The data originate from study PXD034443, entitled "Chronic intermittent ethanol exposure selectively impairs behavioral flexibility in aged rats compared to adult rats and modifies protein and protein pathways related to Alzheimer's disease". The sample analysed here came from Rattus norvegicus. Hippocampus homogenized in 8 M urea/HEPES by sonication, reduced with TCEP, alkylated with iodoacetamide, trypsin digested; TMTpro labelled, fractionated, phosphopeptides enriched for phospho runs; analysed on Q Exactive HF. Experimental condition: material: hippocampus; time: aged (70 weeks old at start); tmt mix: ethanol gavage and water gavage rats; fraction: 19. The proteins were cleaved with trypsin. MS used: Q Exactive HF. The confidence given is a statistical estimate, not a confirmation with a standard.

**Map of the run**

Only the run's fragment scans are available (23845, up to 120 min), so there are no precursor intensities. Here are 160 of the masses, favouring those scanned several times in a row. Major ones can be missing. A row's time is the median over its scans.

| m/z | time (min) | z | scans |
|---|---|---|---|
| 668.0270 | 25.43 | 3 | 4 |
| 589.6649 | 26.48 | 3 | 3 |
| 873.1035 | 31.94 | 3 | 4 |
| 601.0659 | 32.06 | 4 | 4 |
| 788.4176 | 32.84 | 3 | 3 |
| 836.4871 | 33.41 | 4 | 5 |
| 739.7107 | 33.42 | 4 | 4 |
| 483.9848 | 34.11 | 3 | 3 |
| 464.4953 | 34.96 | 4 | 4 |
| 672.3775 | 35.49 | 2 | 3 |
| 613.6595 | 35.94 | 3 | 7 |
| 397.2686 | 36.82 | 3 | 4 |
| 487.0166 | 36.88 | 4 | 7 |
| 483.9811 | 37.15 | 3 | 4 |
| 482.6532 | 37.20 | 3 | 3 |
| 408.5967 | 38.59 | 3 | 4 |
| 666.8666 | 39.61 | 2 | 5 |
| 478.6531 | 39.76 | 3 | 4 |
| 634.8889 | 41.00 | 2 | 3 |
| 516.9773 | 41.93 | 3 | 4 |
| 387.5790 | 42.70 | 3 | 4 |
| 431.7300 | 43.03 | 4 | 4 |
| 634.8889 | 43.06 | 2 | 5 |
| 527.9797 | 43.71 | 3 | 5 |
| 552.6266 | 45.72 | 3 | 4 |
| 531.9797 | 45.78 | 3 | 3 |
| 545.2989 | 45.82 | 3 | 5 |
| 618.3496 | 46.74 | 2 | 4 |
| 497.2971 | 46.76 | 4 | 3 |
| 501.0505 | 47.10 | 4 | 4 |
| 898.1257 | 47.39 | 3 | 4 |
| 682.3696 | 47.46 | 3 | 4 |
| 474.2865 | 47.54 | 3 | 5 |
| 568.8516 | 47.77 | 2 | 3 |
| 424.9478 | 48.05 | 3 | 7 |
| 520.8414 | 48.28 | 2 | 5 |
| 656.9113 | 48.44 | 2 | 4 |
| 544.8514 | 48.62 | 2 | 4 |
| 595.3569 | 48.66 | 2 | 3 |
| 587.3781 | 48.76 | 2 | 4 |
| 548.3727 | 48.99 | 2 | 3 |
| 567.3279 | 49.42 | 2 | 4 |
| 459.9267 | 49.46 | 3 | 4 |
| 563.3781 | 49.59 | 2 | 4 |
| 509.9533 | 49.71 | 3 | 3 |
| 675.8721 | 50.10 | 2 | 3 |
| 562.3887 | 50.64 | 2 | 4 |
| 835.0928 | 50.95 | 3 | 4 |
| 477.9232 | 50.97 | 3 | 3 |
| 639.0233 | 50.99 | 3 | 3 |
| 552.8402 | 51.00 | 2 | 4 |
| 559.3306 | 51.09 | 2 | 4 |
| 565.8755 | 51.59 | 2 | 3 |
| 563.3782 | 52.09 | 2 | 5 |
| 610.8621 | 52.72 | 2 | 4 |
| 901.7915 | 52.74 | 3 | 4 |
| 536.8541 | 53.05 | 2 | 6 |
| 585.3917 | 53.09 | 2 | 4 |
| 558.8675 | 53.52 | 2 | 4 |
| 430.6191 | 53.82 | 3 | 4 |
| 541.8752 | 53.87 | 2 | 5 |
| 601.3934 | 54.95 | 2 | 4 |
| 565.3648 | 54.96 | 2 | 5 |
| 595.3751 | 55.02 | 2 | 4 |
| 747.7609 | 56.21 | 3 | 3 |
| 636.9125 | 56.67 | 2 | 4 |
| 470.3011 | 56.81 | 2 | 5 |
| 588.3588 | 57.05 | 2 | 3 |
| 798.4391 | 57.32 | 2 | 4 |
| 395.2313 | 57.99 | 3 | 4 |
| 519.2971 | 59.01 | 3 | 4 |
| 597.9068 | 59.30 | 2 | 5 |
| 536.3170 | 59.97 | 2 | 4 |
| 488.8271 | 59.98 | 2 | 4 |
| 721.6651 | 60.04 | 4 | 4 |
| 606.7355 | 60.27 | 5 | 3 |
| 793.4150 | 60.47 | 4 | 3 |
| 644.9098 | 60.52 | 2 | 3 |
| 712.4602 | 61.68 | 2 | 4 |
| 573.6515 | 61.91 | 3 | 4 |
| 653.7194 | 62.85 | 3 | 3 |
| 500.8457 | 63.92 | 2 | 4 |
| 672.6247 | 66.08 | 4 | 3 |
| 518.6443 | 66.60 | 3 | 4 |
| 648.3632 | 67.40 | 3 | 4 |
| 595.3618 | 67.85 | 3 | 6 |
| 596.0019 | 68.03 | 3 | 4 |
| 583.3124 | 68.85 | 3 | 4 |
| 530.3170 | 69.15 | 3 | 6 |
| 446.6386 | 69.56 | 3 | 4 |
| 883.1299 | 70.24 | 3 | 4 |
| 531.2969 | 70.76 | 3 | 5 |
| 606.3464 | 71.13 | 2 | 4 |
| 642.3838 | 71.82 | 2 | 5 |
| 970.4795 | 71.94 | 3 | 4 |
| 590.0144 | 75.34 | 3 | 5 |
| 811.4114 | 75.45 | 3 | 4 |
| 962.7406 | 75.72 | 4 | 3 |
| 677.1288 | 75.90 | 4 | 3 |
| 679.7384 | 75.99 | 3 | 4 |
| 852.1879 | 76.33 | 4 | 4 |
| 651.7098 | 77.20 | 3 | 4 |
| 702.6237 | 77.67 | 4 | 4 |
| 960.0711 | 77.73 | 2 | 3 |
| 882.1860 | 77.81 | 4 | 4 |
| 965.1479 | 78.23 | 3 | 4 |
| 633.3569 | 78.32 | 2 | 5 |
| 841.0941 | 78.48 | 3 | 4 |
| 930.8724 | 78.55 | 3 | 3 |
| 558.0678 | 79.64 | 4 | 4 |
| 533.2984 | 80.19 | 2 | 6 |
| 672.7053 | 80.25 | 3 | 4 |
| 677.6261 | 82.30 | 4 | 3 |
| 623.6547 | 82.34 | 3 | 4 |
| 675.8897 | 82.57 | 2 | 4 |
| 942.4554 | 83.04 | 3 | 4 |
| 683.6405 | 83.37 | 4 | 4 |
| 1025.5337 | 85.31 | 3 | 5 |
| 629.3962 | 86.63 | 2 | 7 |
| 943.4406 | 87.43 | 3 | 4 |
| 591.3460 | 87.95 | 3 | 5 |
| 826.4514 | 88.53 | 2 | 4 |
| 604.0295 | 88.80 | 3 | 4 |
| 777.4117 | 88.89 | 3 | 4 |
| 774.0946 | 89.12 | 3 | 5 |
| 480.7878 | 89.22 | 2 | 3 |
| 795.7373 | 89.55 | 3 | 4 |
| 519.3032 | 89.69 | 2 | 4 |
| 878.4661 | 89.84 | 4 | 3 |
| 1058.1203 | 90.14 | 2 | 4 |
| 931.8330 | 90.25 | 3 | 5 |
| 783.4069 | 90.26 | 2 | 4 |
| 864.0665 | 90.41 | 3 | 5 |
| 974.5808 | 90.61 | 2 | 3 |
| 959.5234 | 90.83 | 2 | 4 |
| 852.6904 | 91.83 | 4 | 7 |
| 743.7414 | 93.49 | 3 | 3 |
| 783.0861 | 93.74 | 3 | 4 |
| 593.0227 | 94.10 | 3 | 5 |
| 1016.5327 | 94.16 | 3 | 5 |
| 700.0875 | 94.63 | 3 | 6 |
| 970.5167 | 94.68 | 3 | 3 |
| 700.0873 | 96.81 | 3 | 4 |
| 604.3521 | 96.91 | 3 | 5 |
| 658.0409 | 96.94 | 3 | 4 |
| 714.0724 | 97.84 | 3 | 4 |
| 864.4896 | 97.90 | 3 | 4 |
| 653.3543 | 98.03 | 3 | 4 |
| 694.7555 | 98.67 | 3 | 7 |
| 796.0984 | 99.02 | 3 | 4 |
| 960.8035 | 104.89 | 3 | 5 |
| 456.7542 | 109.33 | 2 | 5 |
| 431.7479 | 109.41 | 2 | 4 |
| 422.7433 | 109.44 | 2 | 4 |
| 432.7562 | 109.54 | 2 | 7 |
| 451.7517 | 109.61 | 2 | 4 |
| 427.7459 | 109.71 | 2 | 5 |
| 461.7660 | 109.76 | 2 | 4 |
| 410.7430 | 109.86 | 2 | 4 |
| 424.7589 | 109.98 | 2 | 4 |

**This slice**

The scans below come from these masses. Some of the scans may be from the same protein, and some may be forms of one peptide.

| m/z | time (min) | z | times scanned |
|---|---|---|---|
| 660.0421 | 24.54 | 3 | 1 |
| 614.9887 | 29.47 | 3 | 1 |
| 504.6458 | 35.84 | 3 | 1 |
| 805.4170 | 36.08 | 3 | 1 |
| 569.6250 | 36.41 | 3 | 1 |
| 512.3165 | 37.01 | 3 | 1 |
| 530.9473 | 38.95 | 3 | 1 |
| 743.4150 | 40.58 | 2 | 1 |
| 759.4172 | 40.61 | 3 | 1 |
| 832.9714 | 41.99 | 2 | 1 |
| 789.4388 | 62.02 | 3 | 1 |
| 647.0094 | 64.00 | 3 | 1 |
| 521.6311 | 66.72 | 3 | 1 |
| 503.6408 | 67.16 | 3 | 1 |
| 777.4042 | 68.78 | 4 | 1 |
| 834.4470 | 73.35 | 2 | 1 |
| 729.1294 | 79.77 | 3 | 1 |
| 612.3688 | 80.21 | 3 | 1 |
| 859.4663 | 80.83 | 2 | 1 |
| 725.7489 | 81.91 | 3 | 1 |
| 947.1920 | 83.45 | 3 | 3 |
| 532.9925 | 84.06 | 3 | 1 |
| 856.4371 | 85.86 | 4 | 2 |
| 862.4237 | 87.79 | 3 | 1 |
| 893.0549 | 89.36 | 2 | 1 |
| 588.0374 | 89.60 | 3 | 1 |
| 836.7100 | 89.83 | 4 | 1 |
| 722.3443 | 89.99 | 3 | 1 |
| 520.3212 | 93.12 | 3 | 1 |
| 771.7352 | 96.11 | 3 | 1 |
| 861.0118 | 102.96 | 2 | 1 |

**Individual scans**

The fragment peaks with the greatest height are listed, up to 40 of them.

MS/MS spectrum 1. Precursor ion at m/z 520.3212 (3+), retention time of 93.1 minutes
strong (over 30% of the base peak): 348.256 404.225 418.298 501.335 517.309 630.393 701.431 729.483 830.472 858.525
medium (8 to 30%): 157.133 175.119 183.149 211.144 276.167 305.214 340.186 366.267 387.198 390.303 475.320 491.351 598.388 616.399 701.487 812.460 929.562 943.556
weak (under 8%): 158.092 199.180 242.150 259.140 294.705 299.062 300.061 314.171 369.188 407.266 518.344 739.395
Candidates, best first:
1) [+304.2071]-LTPLEALLQTR: 0.99
Peak annotations: y1-NH3 = 158.092 | y1 = 175.119 | int. PL-CO = 183.149 | int. PL = 211.144 | int. LQ = 242.150 | y2-NH3 = 259.140 | y2 = 276.167 | intact tag = 305.214 | int. LEA = 314.171 | int. PLE = 340.186 | y3-NH3 = 387.198 | a1 = 390.303 | y3 = 404.225 | b1 = 418.298 | a2 = 491.351 | b2-H2O = 501.335 | y4 = 517.309 | b3-H2O = 598.388 | b3 = 616.399 | y5 = 630.393 | y6 = 701.431 | a4 = 701.487 | b4 = 729.483 | y7-H2O = 812.460 | y7 = 830.472 | b5 = 858.525 | b6 = 929.562 | y8 = 943.556

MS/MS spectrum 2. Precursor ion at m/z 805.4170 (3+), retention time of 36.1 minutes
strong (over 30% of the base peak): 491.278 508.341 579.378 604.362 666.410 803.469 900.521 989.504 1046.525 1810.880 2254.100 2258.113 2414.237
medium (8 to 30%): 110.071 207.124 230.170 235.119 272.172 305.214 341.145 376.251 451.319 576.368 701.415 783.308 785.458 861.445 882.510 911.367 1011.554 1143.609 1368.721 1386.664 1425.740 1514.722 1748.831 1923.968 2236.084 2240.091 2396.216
Candidates, best first:
1) [+304.2071]-ADLPC[+57.0215]QGPQDQPHSAGK[+304.2071]: 0.99
Peak annotations: imm. H = 110.071 | int. PH-CO = 207.124 | int. PH = 235.119 | intact tag = 305.214 | int. PQD = 341.145 | b1 = 376.251 | y1 = 451.319 | b2 = 491.278 | y2 = 508.341 | a3 = 576.368 | y3 = 579.378 | b3 = 604.362 | y4 = 666.410 | b4 = 701.415 | y5-H2O = 785.458 | y5 = 803.469 | b5 = 861.445 | y6-H2O = 882.510 | y6 = 900.521 | b6 = 989.504 | y7-NH3 = 1011.554 | b7 = 1046.525 | y8 = 1143.609 | y10 = 1368.721 | b10 = 1386.664 | y11 = 1425.740 | b11 = 1514.722 | b13 = 1748.831 | y14 = 1810.880 | y15 = 1923.968 | precursor = 2414.237

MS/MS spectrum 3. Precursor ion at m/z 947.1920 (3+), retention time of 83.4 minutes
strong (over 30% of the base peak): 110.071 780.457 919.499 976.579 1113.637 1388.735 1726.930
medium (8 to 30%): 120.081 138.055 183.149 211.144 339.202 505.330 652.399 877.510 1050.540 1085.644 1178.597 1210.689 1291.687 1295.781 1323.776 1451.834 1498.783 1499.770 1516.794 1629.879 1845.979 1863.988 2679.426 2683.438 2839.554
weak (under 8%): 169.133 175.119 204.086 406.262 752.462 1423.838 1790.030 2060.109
Candidates, best first:
1) [+304.2071]-TVFQPVHPIQPIQMPAFTTVQR: 0.99
Peak annotations: imm. H = 110.071 | imm. F = 120.081 | y1 = 175.119 | int. PI-CO = 183.149 | int. PI = 211.144 | int. PIQ = 339.202 | b1 = 406.262 | b2 = 505.330 | b3 = 652.399 | a4 = 752.462 | b4 = 780.457 | b5 = 877.510 | y8 = 919.499 | b6 = 976.579 | y9 = 1050.540 | a7 = 1085.644 | b7 = 1113.637 | y10 = 1178.597 | b8 = 1210.689 | y11 = 1291.687 | a9 = 1295.781 | b9 = 1323.776 | y12 = 1388.735 | a10 = 1423.838 | b10 = 1451.834 | y13-H2O = 1498.783 | y13-NH3 = 1499.770 | y13 = 1516.794 | y14 = 1629.879 | y15 = 1726.930 | b13 = 1790.030 | y16-H2O = 1845.979 | y16 = 1863.988 | y18 = 2060.109 | precursor = 2839.554

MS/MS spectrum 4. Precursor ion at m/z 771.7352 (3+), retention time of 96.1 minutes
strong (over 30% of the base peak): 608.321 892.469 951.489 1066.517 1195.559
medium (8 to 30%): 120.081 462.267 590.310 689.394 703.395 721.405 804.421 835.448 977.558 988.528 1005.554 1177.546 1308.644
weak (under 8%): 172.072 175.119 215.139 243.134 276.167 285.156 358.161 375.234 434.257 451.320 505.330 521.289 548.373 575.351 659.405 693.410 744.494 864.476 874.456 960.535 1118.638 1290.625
Candidates, best first:
1) [+304.2071]-ESSINGLLEDFDNISVTR: 0.99
Peak annotations: imm. F = 120.081 | int. NG = 172.072 | y1 = 175.119 | int. LE-CO = 215.139 | int. LE = 243.134 | y2 = 276.167 | int. ING = 285.156 | int. LED = 358.161 | y3 = 375.234 | b1 = 434.257 | y4 = 462.267 | b2 = 521.289 | y5 = 575.351 | b3-H2O = 590.310 | b3 = 608.321 | y6 = 689.394 | a4 = 693.410 | b4-H2O = 703.395 | b4 = 721.405 | y7 = 804.421 | b5 = 835.448 | a6 = 864.476 | b6-H2O = 874.456 | b6 = 892.469 | y8 = 951.489 | a7 = 977.558 | b7-NH3 = 988.528 | b7 = 1005.554 | y9 = 1066.517 | b8 = 1118.638 | y10-H2O = 1177.546 | y10 = 1195.559 | y11-H2O = 1290.625 | y11 = 1308.644

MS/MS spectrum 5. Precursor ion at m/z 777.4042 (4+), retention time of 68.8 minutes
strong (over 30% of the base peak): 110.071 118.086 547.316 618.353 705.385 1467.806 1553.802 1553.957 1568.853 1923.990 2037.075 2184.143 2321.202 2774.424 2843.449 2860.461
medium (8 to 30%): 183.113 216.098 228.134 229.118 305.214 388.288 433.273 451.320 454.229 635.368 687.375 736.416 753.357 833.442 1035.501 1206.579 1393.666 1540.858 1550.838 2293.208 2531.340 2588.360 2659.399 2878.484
Candidates, best first:
1) [+304.2071]-QGGASQSDK[+304.2071]TPEELFHPLGADSQV: 0.99
Peak annotations: imm. H = 110.071 | y1 = 118.086 | int. SQ = 216.098 | y2-H2O = 228.134 | y2-NH3 = 229.118 | intact tag = 305.214 | b1 = 433.273 | int. PLGAD = 454.229 | b3 = 547.316 | b4 = 618.353 | int. SDK[+304.2071] = 635.368 | b5-H2O = 687.375 | b5 = 705.385 | int. SDK[+304.2071]T = 736.416 | int. PEELFH = 753.357 | b6 = 833.442 | b8 = 1035.501 | b9 = 1467.806 | a10 = 1540.858 | b10-H2O = 1550.838 | precursor^2+ = 1553.802 | b10 = 1568.853 | b13 = 1923.990 | b14 = 2037.075 | b15 = 2184.143 | a16 = 2293.208 | b16 = 2321.202 | b18 = 2531.340 | b19 = 2588.360 | b20 = 2659.399 | b21 = 2774.424 | b22-H2O = 2843.449

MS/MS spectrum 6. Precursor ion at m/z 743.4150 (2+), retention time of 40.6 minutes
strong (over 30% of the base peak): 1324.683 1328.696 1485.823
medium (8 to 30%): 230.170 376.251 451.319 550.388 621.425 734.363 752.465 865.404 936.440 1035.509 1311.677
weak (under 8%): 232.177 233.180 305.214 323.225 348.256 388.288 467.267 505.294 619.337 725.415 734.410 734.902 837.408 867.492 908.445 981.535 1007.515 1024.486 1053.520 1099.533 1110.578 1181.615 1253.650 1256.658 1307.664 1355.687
Candidates, best first:
1) [+304.2071]-AENDMAVK[+304.2071]: 0.99
Peak annotations: intact tag = 305.214 | a1 = 348.256 | b1 = 376.251 | y1 = 451.319 | b2 = 505.294 | y2 = 550.388 | b3 = 619.337 | y3 = 621.425 | b4 = 734.363 | precursor-H2O^2+ = 734.410 | precursor-NH3^2+ = 734.902 | y4 = 752.465 | a5 = 837.408 | b5 = 865.404 | y5 = 867.492 | a6 = 908.445 | b6 = 936.440 | y6 = 981.535 | a7 = 1007.515 | b7 = 1035.509 | y7 = 1110.578 | precursor = 1485.823

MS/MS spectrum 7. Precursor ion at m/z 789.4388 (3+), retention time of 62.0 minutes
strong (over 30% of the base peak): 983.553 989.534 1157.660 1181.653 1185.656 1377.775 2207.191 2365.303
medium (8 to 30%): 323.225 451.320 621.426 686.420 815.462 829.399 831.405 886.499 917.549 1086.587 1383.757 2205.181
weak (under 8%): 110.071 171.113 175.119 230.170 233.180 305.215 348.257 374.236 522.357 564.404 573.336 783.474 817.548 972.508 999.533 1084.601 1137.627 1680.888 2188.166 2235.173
Candidates, best first:
1) [+304.2071]-RVGEQDPVPTPAELTSPIR: 0.99
Peak annotations: y1 = 175.119 | intact tag = 305.215 | y5 = 573.336 | y6 = 686.420 | y7 = 815.462 | y8 = 886.499 | b6-NH3 = 972.508 | y9 = 983.553 | b6 = 989.534 | y10 = 1084.601 | b7 = 1086.587 | a8 = 1157.660 | y11 = 1181.653 | b8 = 1185.656 | y13 = 1377.775 | b10 = 1383.757 | b13 = 1680.888

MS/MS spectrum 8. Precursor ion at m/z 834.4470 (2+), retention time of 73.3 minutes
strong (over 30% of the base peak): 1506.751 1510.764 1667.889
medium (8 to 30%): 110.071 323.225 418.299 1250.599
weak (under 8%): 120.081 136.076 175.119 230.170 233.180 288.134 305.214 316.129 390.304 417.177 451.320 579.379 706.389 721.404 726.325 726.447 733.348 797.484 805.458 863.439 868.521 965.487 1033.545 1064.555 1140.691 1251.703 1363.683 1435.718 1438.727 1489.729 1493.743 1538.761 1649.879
Candidates, best first:
1) [+304.2071]-LGC[+57.0215]AVC[+57.0215]VLTGASR: 0.90
Peak annotations: y1 = 175.119 | intact tag = 305.214 | a1 = 390.304 | b1 = 418.299 | b4 = 706.389 | b5 = 805.458 | y8 = 863.439 | b6 = 965.487 | y10 = 1033.545 | b7 = 1064.555 | y12 = 1250.599 | precursor = 1667.889

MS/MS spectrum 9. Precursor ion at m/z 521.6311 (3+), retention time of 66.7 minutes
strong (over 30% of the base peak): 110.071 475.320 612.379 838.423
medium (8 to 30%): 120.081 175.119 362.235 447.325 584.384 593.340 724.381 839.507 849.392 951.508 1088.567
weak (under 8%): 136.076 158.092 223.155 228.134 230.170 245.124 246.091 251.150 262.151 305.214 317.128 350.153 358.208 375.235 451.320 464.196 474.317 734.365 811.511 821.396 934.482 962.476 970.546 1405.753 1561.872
Candidates, best first:
1) [+304.2071]-GLHLNMAFISR: 0.99
Peak annotations: imm. H = 110.071 | imm. F = 120.081 | y1-NH3 = 158.092 | y1 = 175.119 | int. LH-CO = 223.155 | int. LN = 228.134 | y2-NH3 = 245.124 | int. NM = 246.091 | int. LH = 251.150 | y2 = 262.151 | intact tag = 305.214 | int. NMA = 317.128 | int. MAF = 350.153 | y3-NH3 = 358.208 | b1 = 362.235 | y3 = 375.235 | a2 = 447.325 | int. NMAF = 464.196 | b2 = 475.320 | a3 = 584.384 | y5 = 593.340 | b3 = 612.379 | y6 = 724.381 | a5 = 811.511 | y7-NH3 = 821.396 | y7 = 838.423 | b5 = 839.507 | y8-NH3 = 934.482 | y8 = 951.508 | b6 = 970.546 | y9 = 1088.567

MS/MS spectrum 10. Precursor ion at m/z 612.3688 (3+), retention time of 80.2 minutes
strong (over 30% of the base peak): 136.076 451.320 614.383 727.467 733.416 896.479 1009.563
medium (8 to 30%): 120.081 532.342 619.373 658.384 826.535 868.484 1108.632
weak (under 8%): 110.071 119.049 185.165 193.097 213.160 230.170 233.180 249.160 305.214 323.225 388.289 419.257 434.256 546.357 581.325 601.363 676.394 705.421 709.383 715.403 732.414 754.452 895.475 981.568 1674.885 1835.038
Candidates, best first:
1) [+304.2071]-NLSGGYLVLYK[+304.2071]: 0.99
Peak annotations: imm. Y = 136.076 | int. LV-CO = 185.165 | int. LV = 213.160 | intact tag = 305.214 | b1 = 419.257 | y1 = 451.320 | b2 = 532.342 | b3-H2O = 601.363 | y2 = 614.383 | b3 = 619.373 | b4-H2O = 658.384 | b4 = 676.394 | a5 = 705.421 | b5-H2O = 715.403 | y3 = 727.467 | b5 = 733.416 | y4 = 826.535 | a6 = 868.484 | b6 = 896.479 | a7 = 981.568 | b7 = 1009.563 | b8 = 1108.632

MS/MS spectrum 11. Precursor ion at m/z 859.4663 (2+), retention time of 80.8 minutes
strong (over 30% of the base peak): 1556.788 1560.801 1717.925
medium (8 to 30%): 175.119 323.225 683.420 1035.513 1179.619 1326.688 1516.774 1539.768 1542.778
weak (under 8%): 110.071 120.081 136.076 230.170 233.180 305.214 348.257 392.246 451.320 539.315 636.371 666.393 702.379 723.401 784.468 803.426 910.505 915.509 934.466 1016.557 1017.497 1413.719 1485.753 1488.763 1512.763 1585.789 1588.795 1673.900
Candidates, best first:
1) [+304.2071]-SFYTMTPLLGQR: 0.99
Peak annotations: imm. F = 120.081 | imm. Y = 136.076 | y1 = 175.119 | intact tag = 305.214 | b1 = 392.246 | b2 = 539.315 | y6-NH3 = 666.393 | y6 = 683.420 | b3 = 702.379 | y7 = 784.468 | b4 = 803.426 | y8 = 915.509 | b5 = 934.466 | y9 = 1016.557 | b6-H2O = 1017.497 | b6 = 1035.513 | y10 = 1179.619 | y11 = 1326.688 | precursor = 1717.925

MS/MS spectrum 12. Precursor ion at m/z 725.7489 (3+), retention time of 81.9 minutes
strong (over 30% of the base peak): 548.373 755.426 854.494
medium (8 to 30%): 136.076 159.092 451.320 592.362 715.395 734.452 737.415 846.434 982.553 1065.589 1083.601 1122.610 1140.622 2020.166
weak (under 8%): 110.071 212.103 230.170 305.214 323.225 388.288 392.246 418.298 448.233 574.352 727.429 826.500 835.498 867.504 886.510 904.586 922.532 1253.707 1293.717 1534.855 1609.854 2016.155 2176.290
Candidates, best first:
1) [+304.2071]-ISSYVQTGISTWPK[+304.2071]: 0.99
Peak annotations: imm. Y = 136.076 | imm. W = 159.092 | intact tag = 305.214 | b1 = 418.298 | y1 = 451.320 | y2 = 548.373 | b3-H2O = 574.352 | b3 = 592.362 | a4 = 727.429 | y3 = 734.452 | b4-H2O = 737.415 | b4 = 755.426 | a5 = 826.500 | y4 = 835.498 | b5 = 854.494 | y5 = 922.532 | b6 = 982.553 | b7-H2O = 1065.589 | b7 = 1083.601 | b8-H2O = 1122.610 | b8 = 1140.622 | b9 = 1253.707 | b12-H2O = 1609.854

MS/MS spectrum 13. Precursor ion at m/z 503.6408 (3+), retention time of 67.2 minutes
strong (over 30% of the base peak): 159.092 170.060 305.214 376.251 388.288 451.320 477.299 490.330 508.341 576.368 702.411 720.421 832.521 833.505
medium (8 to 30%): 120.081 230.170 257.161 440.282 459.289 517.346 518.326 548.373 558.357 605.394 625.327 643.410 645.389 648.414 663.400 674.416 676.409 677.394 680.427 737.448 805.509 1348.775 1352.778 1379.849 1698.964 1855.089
Candidates, best first: unidentified

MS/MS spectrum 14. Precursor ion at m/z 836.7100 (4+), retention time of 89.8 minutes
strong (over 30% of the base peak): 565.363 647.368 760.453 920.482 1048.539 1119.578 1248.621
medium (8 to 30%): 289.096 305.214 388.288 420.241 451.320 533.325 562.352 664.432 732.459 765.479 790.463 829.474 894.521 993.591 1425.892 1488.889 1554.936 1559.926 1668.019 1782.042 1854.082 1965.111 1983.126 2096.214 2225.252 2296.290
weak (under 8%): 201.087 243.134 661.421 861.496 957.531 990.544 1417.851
Candidates, best first:
1) [+304.2071]-DLNLC[+57.0215]QAELEADLEK[+304.2071]VETVNK[+304.2071]: 0.99
Peak annotations: int. AE = 201.087 | int. EL = 243.134 | int. C[+57.0215]Q = 289.096 | intact tag = 305.214 | b1 = 420.241 | y1 = 451.320 | b2 = 533.325 | int. EK[+304.2071] = 562.352 | y2 = 565.363 | b3 = 647.368 | int. EK[+304.2071]V = 661.421 | y3 = 664.432 | a4 = 732.459 | b4 = 760.453 | y4 = 765.479 | int. DLEK[+304.2071] = 790.463 | y5 = 894.521 | b5 = 920.482 | y6 = 993.591 | b6 = 1048.539 | b7 = 1119.578 | b8 = 1248.621 | y7 = 1425.892 | y8 = 1554.936 | y9 = 1668.019 | y11 = 1854.082 | y12-H2O = 1965.111 | y12 = 1983.126 | y13 = 2096.214 | y14 = 2225.252 | y15 = 2296.290

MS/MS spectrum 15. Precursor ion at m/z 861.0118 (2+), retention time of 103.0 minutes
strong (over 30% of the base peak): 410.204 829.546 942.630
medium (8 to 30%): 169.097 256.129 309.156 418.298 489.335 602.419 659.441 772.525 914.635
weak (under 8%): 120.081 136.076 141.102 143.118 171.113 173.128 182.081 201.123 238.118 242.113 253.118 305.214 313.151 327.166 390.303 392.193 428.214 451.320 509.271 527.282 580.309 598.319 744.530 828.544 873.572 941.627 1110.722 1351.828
Candidates, best first:
1) [+304.2071]-IALGLGIPASATVAY: 0.99
Peak annotations: imm. Y = 136.076 | int. PA-CO = 141.102 | int. LG-CO = 143.118 | int. PA = 169.097 | int. LG = 171.113 | int. TV-CO = 173.128 | y1 = 182.081 | int. TV = 201.123 | int. PAS-H2O = 238.118 | y2 = 253.118 | int. PAS = 256.129 | intact tag = 305.214 | int. PASA = 327.166 | a1 = 390.303 | b1 = 418.298 | int. PASAT = 428.214 | b2 = 489.335 | int. PASATV = 527.282 | b3 = 602.419 | b4 = 659.441 | a5 = 744.530 | b5 = 772.525 | b6 = 829.546 | a7 = 914.635 | b7 = 942.630 | b9 = 1110.722 | b12-H2O = 1351.828

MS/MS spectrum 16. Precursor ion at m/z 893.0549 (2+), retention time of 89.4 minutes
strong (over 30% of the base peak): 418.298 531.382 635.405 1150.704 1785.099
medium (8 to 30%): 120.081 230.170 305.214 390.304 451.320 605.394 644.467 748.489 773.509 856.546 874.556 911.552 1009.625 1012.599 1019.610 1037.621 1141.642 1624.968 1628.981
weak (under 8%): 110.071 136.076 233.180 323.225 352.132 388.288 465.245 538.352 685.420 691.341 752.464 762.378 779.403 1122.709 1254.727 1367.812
Candidates, best first:
1) [+304.2071]-LLLETYLPSK[+304.2071]: 0.99
Peak annotations: imm. Y = 136.076 | intact tag = 305.214 | a1 = 390.304 | b1 = 418.298 | y1 = 451.320 | b2 = 531.382 | y2 = 538.352 | y3 = 635.405 | b3 = 644.467 | y4 = 748.489 | b4 = 773.509 | b5-H2O = 856.546 | b5 = 874.556 | y5 = 911.552 | a6 = 1009.625 | y6 = 1012.599 | b6-H2O = 1019.610 | b6 = 1037.621 | a7 = 1122.709 | y7 = 1141.642 | b7 = 1150.704 | y8 = 1254.727 | y9 = 1367.812 | precursor = 1785.099

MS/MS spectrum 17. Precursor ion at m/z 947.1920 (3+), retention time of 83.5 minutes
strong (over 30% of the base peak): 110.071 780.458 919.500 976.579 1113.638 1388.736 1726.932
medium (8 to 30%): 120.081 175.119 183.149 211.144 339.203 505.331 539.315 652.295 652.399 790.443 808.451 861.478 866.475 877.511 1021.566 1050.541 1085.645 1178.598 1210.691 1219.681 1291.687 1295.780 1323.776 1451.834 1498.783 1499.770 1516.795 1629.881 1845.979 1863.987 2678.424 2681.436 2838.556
The same precursor as scan 3 and at about the same time. The peaks in common include scan 3's y9, y10, y11, y12, y13, y14, y15 and y16.
Candidates, best first:
1) [+304.2071]-TVFQPVHPIQPIQMPAFTTVQR: 0.99
Peak annotations: imm. H = 110.071 | imm. F = 120.081 | y1 = 175.119 | int. PI-CO = 183.149 | int. PI = 211.144 | int. PIQ = 339.203 | b2 = 505.331 | b3 = 652.399 | b4 = 780.458 | b5 = 877.511 | y8 = 919.500 | b6 = 976.579 | y9 = 1050.541 | a7 = 1085.645 | b7 = 1113.638 | y10 = 1178.598 | b8 = 1210.691 | y11 = 1291.687 | a9 = 1295.780 | b9 = 1323.776 | y12 = 1388.736 | b10 = 1451.834 | y13-H2O = 1498.783 | y13-NH3 = 1499.770 | y13 = 1516.795 | y14 = 1629.881 | y15 = 1726.932 | y16-H2O = 1845.979 | y16 = 1863.987

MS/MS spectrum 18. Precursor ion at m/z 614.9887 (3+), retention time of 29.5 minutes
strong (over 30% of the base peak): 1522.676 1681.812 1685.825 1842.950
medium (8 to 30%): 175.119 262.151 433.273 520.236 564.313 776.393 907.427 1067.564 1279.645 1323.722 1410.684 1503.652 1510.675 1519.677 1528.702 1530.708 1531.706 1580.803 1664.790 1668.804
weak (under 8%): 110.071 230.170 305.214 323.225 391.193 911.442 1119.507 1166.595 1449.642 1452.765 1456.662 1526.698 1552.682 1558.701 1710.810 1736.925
Candidates, best first:
1) [+304.2071]-QMPDK[+304.2071]DEESR: 0.99
Peak annotations: y1 = 175.119 | y2 = 262.151 | intact tag = 305.214 | y3 = 391.193 | b1 = 433.273 | y4 = 520.236 | b2 = 564.313 | b4 = 776.393 | y6 = 1067.564 | y8 = 1279.645 | b6 = 1323.722 | y9 = 1410.684 | b7 = 1452.765 | precursor = 1842.950

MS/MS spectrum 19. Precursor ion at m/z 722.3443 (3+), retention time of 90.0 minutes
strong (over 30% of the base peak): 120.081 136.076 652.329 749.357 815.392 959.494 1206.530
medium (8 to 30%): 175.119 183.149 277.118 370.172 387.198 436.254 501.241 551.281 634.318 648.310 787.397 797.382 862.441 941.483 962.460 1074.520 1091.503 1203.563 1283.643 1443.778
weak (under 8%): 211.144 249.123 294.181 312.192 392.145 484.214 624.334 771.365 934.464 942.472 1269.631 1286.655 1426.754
Candidates, best first:
1) [+304.2071]-MDTYFEDPLTFNPDR: 0.99
Peak annotations: imm. F = 120.081 | imm. Y = 136.076 | y1 = 175.119 | int. PL-CO = 183.149 | int. PL = 211.144 | int. TF = 249.123 | int. FE = 277.118 | int. PLT-H2O = 294.181 | int. PLT = 312.192 | y3-NH3 = 370.172 | y3 = 387.198 | int. FED = 392.145 | b1 = 436.254 | y4-NH3 = 484.214 | y4 = 501.241 | b2 = 551.281 | a3 = 624.334 | b3-H2O = 634.318 | y5 = 648.310 | b3 = 652.329 | y6 = 749.357 | a4 = 787.397 | b4-H2O = 797.382 | b4 = 815.392 | y7 = 862.441 | a5 = 934.464 | y8-H2O = 941.483 | y8-NH3 = 942.472 | y8 = 959.494 | b5 = 962.460 | y9 = 1074.520 | b6 = 1091.503 | y10 = 1203.563 | b7 = 1206.530

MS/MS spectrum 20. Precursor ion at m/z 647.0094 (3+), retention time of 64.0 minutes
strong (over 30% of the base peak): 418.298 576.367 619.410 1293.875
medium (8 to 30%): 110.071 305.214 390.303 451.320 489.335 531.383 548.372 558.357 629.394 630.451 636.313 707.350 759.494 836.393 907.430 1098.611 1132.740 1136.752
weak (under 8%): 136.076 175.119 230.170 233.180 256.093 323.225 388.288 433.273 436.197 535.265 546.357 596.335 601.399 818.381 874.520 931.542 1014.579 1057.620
Candidates, best first:
1) [+304.2071]-LLVEDGTAEATVTC[+57.0215]R: 0.99
Peak annotations: y1 = 175.119 | intact tag = 305.214 | a1 = 390.303 | b1 = 418.298 | y3 = 436.197 | b2 = 531.383 | y4 = 535.265 | b3 = 630.451 | y5 = 636.313 | y6 = 707.350 | b4 = 759.494 | y7-H2O = 818.381 | y7 = 836.393 | b5 = 874.520 | y8 = 907.430 | b6 = 931.542 | b7-H2O = 1014.579

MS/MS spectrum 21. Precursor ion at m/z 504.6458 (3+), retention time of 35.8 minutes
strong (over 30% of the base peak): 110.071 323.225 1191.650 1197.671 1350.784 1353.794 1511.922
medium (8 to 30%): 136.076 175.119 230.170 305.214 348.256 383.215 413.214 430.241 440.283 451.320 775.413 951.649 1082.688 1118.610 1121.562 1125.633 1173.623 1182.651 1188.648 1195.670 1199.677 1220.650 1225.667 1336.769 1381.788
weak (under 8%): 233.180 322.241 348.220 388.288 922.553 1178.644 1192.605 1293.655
Candidates, best first:
1) [+304.2071]-K[+304.2071]TIMPGTR: 0.90
Peak annotations: y1 = 175.119 | intact tag = 305.214 | y4-NH3 = 413.214 | y4 = 430.241 | y7 = 775.413 | b3 = 951.649 | b4 = 1082.688 | precursor = 1511.922

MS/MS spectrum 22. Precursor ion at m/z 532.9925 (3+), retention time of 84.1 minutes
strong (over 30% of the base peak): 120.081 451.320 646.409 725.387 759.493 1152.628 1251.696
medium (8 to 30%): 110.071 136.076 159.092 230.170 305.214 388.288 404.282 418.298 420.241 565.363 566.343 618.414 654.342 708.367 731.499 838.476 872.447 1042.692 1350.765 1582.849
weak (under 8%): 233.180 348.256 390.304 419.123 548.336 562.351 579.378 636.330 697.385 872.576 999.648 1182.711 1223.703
Candidates, best first:
1) [+304.2071]-LDLILC[+57.0215]NK[+304.2071]: 0.99
Peak annotations: intact tag = 305.214 | a1 = 390.304 | b1 = 418.298 | y1 = 451.320 | y2-NH3 = 548.336 | y2 = 565.363 | a3 = 618.414 | b3 = 646.409 | y3-NH3 = 708.367 | y3 = 725.387 | a4 = 731.499 | b4 = 759.493 | y4 = 838.476 | b5 = 872.576

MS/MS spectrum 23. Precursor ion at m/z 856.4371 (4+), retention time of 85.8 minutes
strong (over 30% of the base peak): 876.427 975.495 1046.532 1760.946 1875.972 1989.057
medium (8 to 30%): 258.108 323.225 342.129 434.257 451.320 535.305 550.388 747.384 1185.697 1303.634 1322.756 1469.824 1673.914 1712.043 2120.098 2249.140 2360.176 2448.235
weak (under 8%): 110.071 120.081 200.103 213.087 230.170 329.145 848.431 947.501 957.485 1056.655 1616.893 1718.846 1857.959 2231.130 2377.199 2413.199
Candidates, best first: not identified

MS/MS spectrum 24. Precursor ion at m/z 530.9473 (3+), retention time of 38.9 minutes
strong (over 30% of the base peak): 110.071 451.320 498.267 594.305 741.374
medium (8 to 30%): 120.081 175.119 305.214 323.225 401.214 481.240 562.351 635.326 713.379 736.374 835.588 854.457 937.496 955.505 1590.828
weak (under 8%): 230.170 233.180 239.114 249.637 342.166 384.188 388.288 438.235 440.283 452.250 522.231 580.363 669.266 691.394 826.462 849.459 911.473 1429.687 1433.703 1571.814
Candidates, best first:
1) [+304.2071]-SSDFLTHPPER isolated at M+1: 0.99
Peak annotations: imm. H = 110.071 | imm. F = 120.081 | y1 = 175.119 | int. TH = 239.114 | y4^2+ = 249.637 | intact tag = 305.214 | y3-NH3 = 384.188 | y3 = 401.214 | y4-NH3 = 481.240 | y4 = 498.267 | b3 = 594.305 | y5 = 635.326 | a4 = 713.379 | y6 = 736.374 | b4 = 741.374 | a5 = 826.462 | y7 = 849.459 | b5 = 854.457 | b6-H2O = 937.496 | b6 = 955.505

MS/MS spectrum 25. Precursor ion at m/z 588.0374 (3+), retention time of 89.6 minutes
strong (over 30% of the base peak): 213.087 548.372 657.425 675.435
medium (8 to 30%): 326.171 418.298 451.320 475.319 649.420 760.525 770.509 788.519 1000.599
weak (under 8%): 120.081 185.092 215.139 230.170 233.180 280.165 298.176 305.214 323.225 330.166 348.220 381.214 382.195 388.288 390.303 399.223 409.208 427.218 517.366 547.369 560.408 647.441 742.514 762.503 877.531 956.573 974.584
Candidates, best first:
1) [+304.2071]-LGLSIPDLTPK[+304.2071]: 0.99
Peak annotations: int. PD-CO = 185.092 | int. PD = 213.087 | int. LT = 215.139 | int. SIP-H2O = 280.165 | int. SIP = 298.176 | intact tag = 305.214 | int. IPD = 326.171 | int. DLT = 330.166 | a1 = 390.303 | b1 = 418.298 | int. PDLT = 427.218 | y1 = 451.320 | b2 = 475.319 | y2 = 548.372 | a3 = 560.408 | a4 = 647.441 | y3 = 649.420 | b4-H2O = 657.425 | b4 = 675.435 | a5 = 760.525 | y4 = 762.503 | b5-H2O = 770.509 | b5 = 788.519 | y5 = 877.531 | y6-H2O = 956.573 | y6 = 974.584 | b7 = 1000.599

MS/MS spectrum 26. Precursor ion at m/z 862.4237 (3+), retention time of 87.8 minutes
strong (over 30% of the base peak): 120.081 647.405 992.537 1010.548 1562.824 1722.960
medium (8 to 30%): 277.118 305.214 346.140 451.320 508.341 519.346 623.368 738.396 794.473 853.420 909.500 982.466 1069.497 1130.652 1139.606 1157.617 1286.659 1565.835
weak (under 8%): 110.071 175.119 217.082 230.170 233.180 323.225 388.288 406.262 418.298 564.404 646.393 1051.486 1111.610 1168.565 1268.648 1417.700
Candidates, best first:
1) [+304.2071]-TLQFDTFEMVSEDDDGK[+304.2071]: 0.99
Peak annotations: imm. F = 120.081 | int. DT = 217.082 | int. FE = 277.118 | intact tag = 305.214 | b1 = 406.262 | y1 = 451.320 | y2 = 508.341 | b2 = 519.346 | y3 = 623.368 | b3 = 647.405 | y4 = 738.396 | b4 = 794.473 | y5 = 853.420 | b5 = 909.500 | y6 = 982.466 | b6-H2O = 992.537 | b6 = 1010.548 | y7-H2O = 1051.486 | y7 = 1069.497 | b7-H2O = 1139.606 | b7 = 1157.617 | y8 = 1168.565 | b8-H2O = 1268.648 | b8 = 1286.659 | b9 = 1417.700

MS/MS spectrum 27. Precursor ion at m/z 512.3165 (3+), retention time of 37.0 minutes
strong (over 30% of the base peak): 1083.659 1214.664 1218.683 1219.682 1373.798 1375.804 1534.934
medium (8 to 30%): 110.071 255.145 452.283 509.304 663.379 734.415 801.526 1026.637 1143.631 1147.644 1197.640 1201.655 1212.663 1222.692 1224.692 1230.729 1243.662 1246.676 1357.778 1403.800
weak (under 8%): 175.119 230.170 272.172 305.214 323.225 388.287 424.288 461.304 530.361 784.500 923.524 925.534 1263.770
Candidates, best first:
1) [+304.2071]-FGPGAPK[+304.2071]PR: 0.99
Peak annotations: y1 = 175.119 | y2-NH3 = 255.145 | y2 = 272.172 | intact tag = 305.214 | a1 = 424.288 | b1 = 452.283 | b2 = 509.304 | b4 = 663.379 | b5 = 734.415 | y4-NH3 = 784.500 | y4 = 801.526 | y7 = 1026.637 | y8 = 1083.659 | b7 = 1263.770 | precursor = 1534.934

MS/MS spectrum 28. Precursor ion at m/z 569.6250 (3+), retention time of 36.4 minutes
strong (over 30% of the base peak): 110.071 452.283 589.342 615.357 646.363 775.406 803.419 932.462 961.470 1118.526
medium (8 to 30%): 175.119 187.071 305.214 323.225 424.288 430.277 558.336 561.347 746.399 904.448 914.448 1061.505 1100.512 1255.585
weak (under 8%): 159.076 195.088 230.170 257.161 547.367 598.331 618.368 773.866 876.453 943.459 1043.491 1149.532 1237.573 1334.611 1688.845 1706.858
Candidates, best first:
1) [+304.2071]-FHGEEGMGQGVVR: 0.99
Peak annotations: imm. H = 110.071 | int. GE-CO = 159.076 | y1 = 175.119 | int. GE = 187.071 | int. HG = 195.088 | y2-NH3 = 257.161 | intact tag = 305.214 | a1 = 424.288 | y4 = 430.277 | b1 = 452.283 | y5 = 558.336 | a2 = 561.347 | b2 = 589.342 | y6-NH3 = 598.331 | y6 = 615.357 | a3 = 618.368 | b3 = 646.363 | y7 = 746.399 | b4 = 775.406 | y8 = 803.419 | a5 = 876.453 | b5 = 904.448 | y9-H2O = 914.448 | y9 = 932.462 | b6-H2O = 943.459 | b6 = 961.470 | y10-H2O = 1043.491 | y10 = 1061.505 | y11-H2O = 1100.512 | y11 = 1118.526 | b8 = 1149.532 | y12-H2O = 1237.573 | y12 = 1255.585 | b10 = 1334.611 | precursor = 1706.858

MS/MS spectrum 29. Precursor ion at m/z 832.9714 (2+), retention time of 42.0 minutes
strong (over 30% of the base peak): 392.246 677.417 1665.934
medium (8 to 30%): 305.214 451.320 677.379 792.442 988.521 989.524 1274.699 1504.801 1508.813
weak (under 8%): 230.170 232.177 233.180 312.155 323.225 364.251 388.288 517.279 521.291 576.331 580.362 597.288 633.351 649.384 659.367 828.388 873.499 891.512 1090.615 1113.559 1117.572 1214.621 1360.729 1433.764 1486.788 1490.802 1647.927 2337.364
Candidates, best first:
1) [+304.2071]-SPSTPVDPEK[+304.2071]: 0.99
Peak annotations: intact tag = 305.214 | int. PVD = 312.155 | a1 = 364.251 | b1 = 392.246 | y1 = 451.320 | b3 = 576.331 | y2 = 580.362 | int. PSTPVD = 597.288 | a4 = 649.384 | b4-H2O = 659.367 | b4 = 677.379 | y3 = 677.417 | y4 = 792.442 | b6 = 873.499 | y5 = 891.512 | b7 = 988.521 | b9 = 1214.621

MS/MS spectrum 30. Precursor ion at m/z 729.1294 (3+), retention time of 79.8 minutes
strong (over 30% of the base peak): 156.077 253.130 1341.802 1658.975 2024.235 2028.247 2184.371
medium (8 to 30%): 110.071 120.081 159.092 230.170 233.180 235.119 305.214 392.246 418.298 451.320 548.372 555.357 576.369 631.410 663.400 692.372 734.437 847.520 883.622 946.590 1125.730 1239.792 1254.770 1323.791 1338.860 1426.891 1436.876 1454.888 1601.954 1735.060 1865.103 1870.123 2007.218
Candidates, best first:
1) [+304.2071]-SIASAIVNELK[+304.2071]K[+304.2071]: 0.99
Peak annotations: intact tag = 305.214 | b1 = 392.246 | y1 = 451.320 | a3 = 548.372 | b3 = 576.369 | b4 = 663.400 | b5 = 734.437 | b6 = 847.520 | y2 = 883.622 | b7 = 946.590 | y5 = 1239.792 | y6 = 1338.860 | b11 = 1735.060

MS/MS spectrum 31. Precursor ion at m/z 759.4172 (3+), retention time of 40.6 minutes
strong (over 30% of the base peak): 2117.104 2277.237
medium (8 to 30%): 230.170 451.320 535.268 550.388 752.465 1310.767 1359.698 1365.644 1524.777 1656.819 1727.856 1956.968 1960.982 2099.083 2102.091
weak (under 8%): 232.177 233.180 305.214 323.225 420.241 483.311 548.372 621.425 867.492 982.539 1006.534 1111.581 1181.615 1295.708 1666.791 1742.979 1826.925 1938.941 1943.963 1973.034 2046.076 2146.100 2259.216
Relative to scan 6, this peptide measures about 790.41 Da heavier. Shared peaks include that scan's y1, y2, y3, y4 and y5. Shifted by that mass: scan 6's b2 to 1295.708 (b6 here), b4 to 1524.777 (b8 here).
Candidates, best first:
1) [+304.2071]-DDQK[+304.2071]AENDMAVK[+304.2071]: 0.99
Peak annotations: intact tag = 305.214 | b1 = 420.241 | y1 = 451.320 | b2 = 535.268 | y2 = 550.388 | y3 = 621.425 | y4 = 752.465 | y5 = 867.492 | y8 = 1181.615 | b6 = 1295.708 | b8 = 1524.777

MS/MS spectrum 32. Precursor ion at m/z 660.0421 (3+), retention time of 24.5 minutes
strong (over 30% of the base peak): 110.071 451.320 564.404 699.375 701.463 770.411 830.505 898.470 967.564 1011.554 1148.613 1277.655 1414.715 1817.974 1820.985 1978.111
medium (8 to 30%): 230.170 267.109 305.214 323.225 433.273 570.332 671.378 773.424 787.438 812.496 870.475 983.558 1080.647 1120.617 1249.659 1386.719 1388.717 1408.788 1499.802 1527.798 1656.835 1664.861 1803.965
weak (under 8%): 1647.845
Candidates, best first:
1) [+304.2071]-QHEAQLHEHIK[+304.2071]: 0.99
Peak annotations: imm. H = 110.071 | int. HE = 267.109 | intact tag = 305.214 | b1 = 433.273 | y1 = 451.320 | y2 = 564.404 | b2 = 570.332 | a3 = 671.378 | b3 = 699.375 | y3 = 701.463 | b4 = 770.411 | y10^2+ = 773.424 | y4-H2O = 812.496 | y4 = 830.505 | a5 = 870.475 | b5 = 898.470 | y5 = 967.564 | a6 = 983.558 | b6 = 1011.554 | y6 = 1080.647 | a7 = 1120.617 | b7 = 1148.613 | a8 = 1249.659 | b8 = 1277.655 | a9 = 1386.719 | y9 = 1408.788 | b9 = 1414.715 | a10 = 1499.802 | b10 = 1527.798 | precursor = 1978.111

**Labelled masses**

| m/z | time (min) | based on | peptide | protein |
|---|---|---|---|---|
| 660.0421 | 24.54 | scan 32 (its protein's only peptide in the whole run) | [+304.2071]-QHEAQLHEHIK[+304.2071] | Hdac4 (rests on one peptide) |
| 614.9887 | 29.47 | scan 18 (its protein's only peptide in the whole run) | [+304.2071]-QMPDK[+304.2071]DEESR | Rig1 (rests on one peptide) |
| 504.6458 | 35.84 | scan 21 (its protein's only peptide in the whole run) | [+304.2071]-K[+304.2071]TIMPGTR | Fhl2 (rests on one peptide) |
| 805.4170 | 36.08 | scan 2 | [+304.2071]-ADLPC[+57.0215]QGPQDQPHSAGK[+304.2071] | Sorbs1 |
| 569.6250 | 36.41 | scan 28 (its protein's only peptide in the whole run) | [+304.2071]-FHGEEGMGQGVVR | Hace1 (rests on one peptide) |
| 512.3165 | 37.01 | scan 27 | [+304.2071]-FGPGAPK[+304.2071]PR | Cyp46a1 |
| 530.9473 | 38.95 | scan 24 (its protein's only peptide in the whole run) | [+304.2071]-SSDFLTHPPER isolated at M+1 | Pcdhgc5 (rests on one peptide) |
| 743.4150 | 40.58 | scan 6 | [+304.2071]-AENDMAVK[+304.2071] | Camsap2 |
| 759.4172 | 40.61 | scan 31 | [+304.2071]-DDQK[+304.2071]AENDMAVK[+304.2071] | Camsap2 |
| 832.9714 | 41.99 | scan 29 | [+304.2071]-SPSTPVDPEK[+304.2071] | Camsap2 |
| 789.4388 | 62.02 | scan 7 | [+304.2071]-RVGEQDPVPTPAELTSPIR | Sorbs1 |
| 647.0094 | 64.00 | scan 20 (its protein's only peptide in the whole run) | [+304.2071]-LLVEDGTAEATVTC[+57.0215]R | Ctc1 (rests on one peptide) |
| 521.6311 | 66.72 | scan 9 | [+304.2071]-GLHLNMAFISR | Ephx1 |
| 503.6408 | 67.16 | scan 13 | unknown | - |
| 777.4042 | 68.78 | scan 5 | [+304.2071]-QGGASQSDK[+304.2071]TPEELFHPLGADSQV | Slc2a1 |
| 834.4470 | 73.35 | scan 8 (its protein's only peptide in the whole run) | [+304.2071]-LGC[+57.0215]AVC[+57.0215]VLTGASR | Spr (rests on one peptide) |
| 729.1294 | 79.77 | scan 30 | [+304.2071]-SIASAIVNELK[+304.2071]K[+304.2071] | Birc6 |
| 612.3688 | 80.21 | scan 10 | [+304.2071]-NLSGGYLVLYK[+304.2071] | Birc6 |
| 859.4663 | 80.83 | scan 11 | [+304.2071]-SFYTMTPLLGQR | Ephx1 |
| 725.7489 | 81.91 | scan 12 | [+304.2071]-ISSYVQTGISTWPK[+304.2071] | Tdrkh |
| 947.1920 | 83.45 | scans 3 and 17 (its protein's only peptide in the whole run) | [+304.2071]-TVFQPVHPIQPIQMPAFTTVQR | Cnot10 (rests on one peptide) |
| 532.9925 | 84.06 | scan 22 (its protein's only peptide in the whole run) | [+304.2071]-LDLILC[+57.0215]NK[+304.2071] | Smg5 (rests on one peptide) |
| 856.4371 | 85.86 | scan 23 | unknown | - |
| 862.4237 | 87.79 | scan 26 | [+304.2071]-TLQFDTFEMVSEDDDGK[+304.2071] | Birc6 |
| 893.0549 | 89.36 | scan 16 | [+304.2071]-LLLETYLPSK[+304.2071] | Nop56 |
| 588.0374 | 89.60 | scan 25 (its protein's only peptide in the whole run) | [+304.2071]-LGLSIPDLTPK[+304.2071] | Tmem65 (rests on one peptide) |
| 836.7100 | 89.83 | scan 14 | [+304.2071]-DLNLC[+57.0215]QAELEADLEK[+304.2071]VETVNK[+304.2071] | Sorbs1 |
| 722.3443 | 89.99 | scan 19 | [+304.2071]-MDTYFEDPLTFNPDR | Cyp46a1 |
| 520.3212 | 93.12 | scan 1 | [+304.2071]-LTPLEALLQTR | Birc6 |
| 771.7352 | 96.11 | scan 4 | [+304.2071]-ESSINGLLEDFDNISVTR | Pak5 |
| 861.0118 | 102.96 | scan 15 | [+304.2071]-IALGLGIPASATVAY | Tdrkh |

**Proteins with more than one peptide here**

- Scans 1, 10, 26 and 30: 4 peptides of Dual E2 ubiquitin-conjugating enzyme/E3 ubiquitin-protein ligase BIRC6 (Birc6, A0A0G2JZ53). These scans cover residues 290-301, 879-889, 1559-1569 and 4626-4642 of its 4949 residues.
- Scans 2, 7 and 14: 3 peptides of Sorbin and SH3 domain containing 1 (Sorbs1, A0ABK0LDC1). These scans cover residues 210-228, 436-456 and 946-962 of its 1623 residues.
- Scans 6, 29 and 31: 3 peptides of Calmodulin-regulated spectrin-associated protein 2 (Camsap2, D4AEC2). These scans cover residues 845-854 and 1148-1159 of its 1470 residues.
- Scans 9 and 11: 2 peptides of Epoxide hydrolase 1 (Ephx1, P07687). These scans cover residues 245-267 of its 455 residues.
- Scans 12 and 15: 2 peptides of Tudor and KH domain-containing protein (Tdrkh, A6K2Q7). These scans cover residues 17-31 and 455-468 of its 560 residues.
- Scans 19 and 27: 2 peptides of Cytochrome P450, family 46, subfamily a, polypeptide 1 (Cyp46a1, A0ABK0LFA2). These scans cover residues 401-424 of its 507 residues.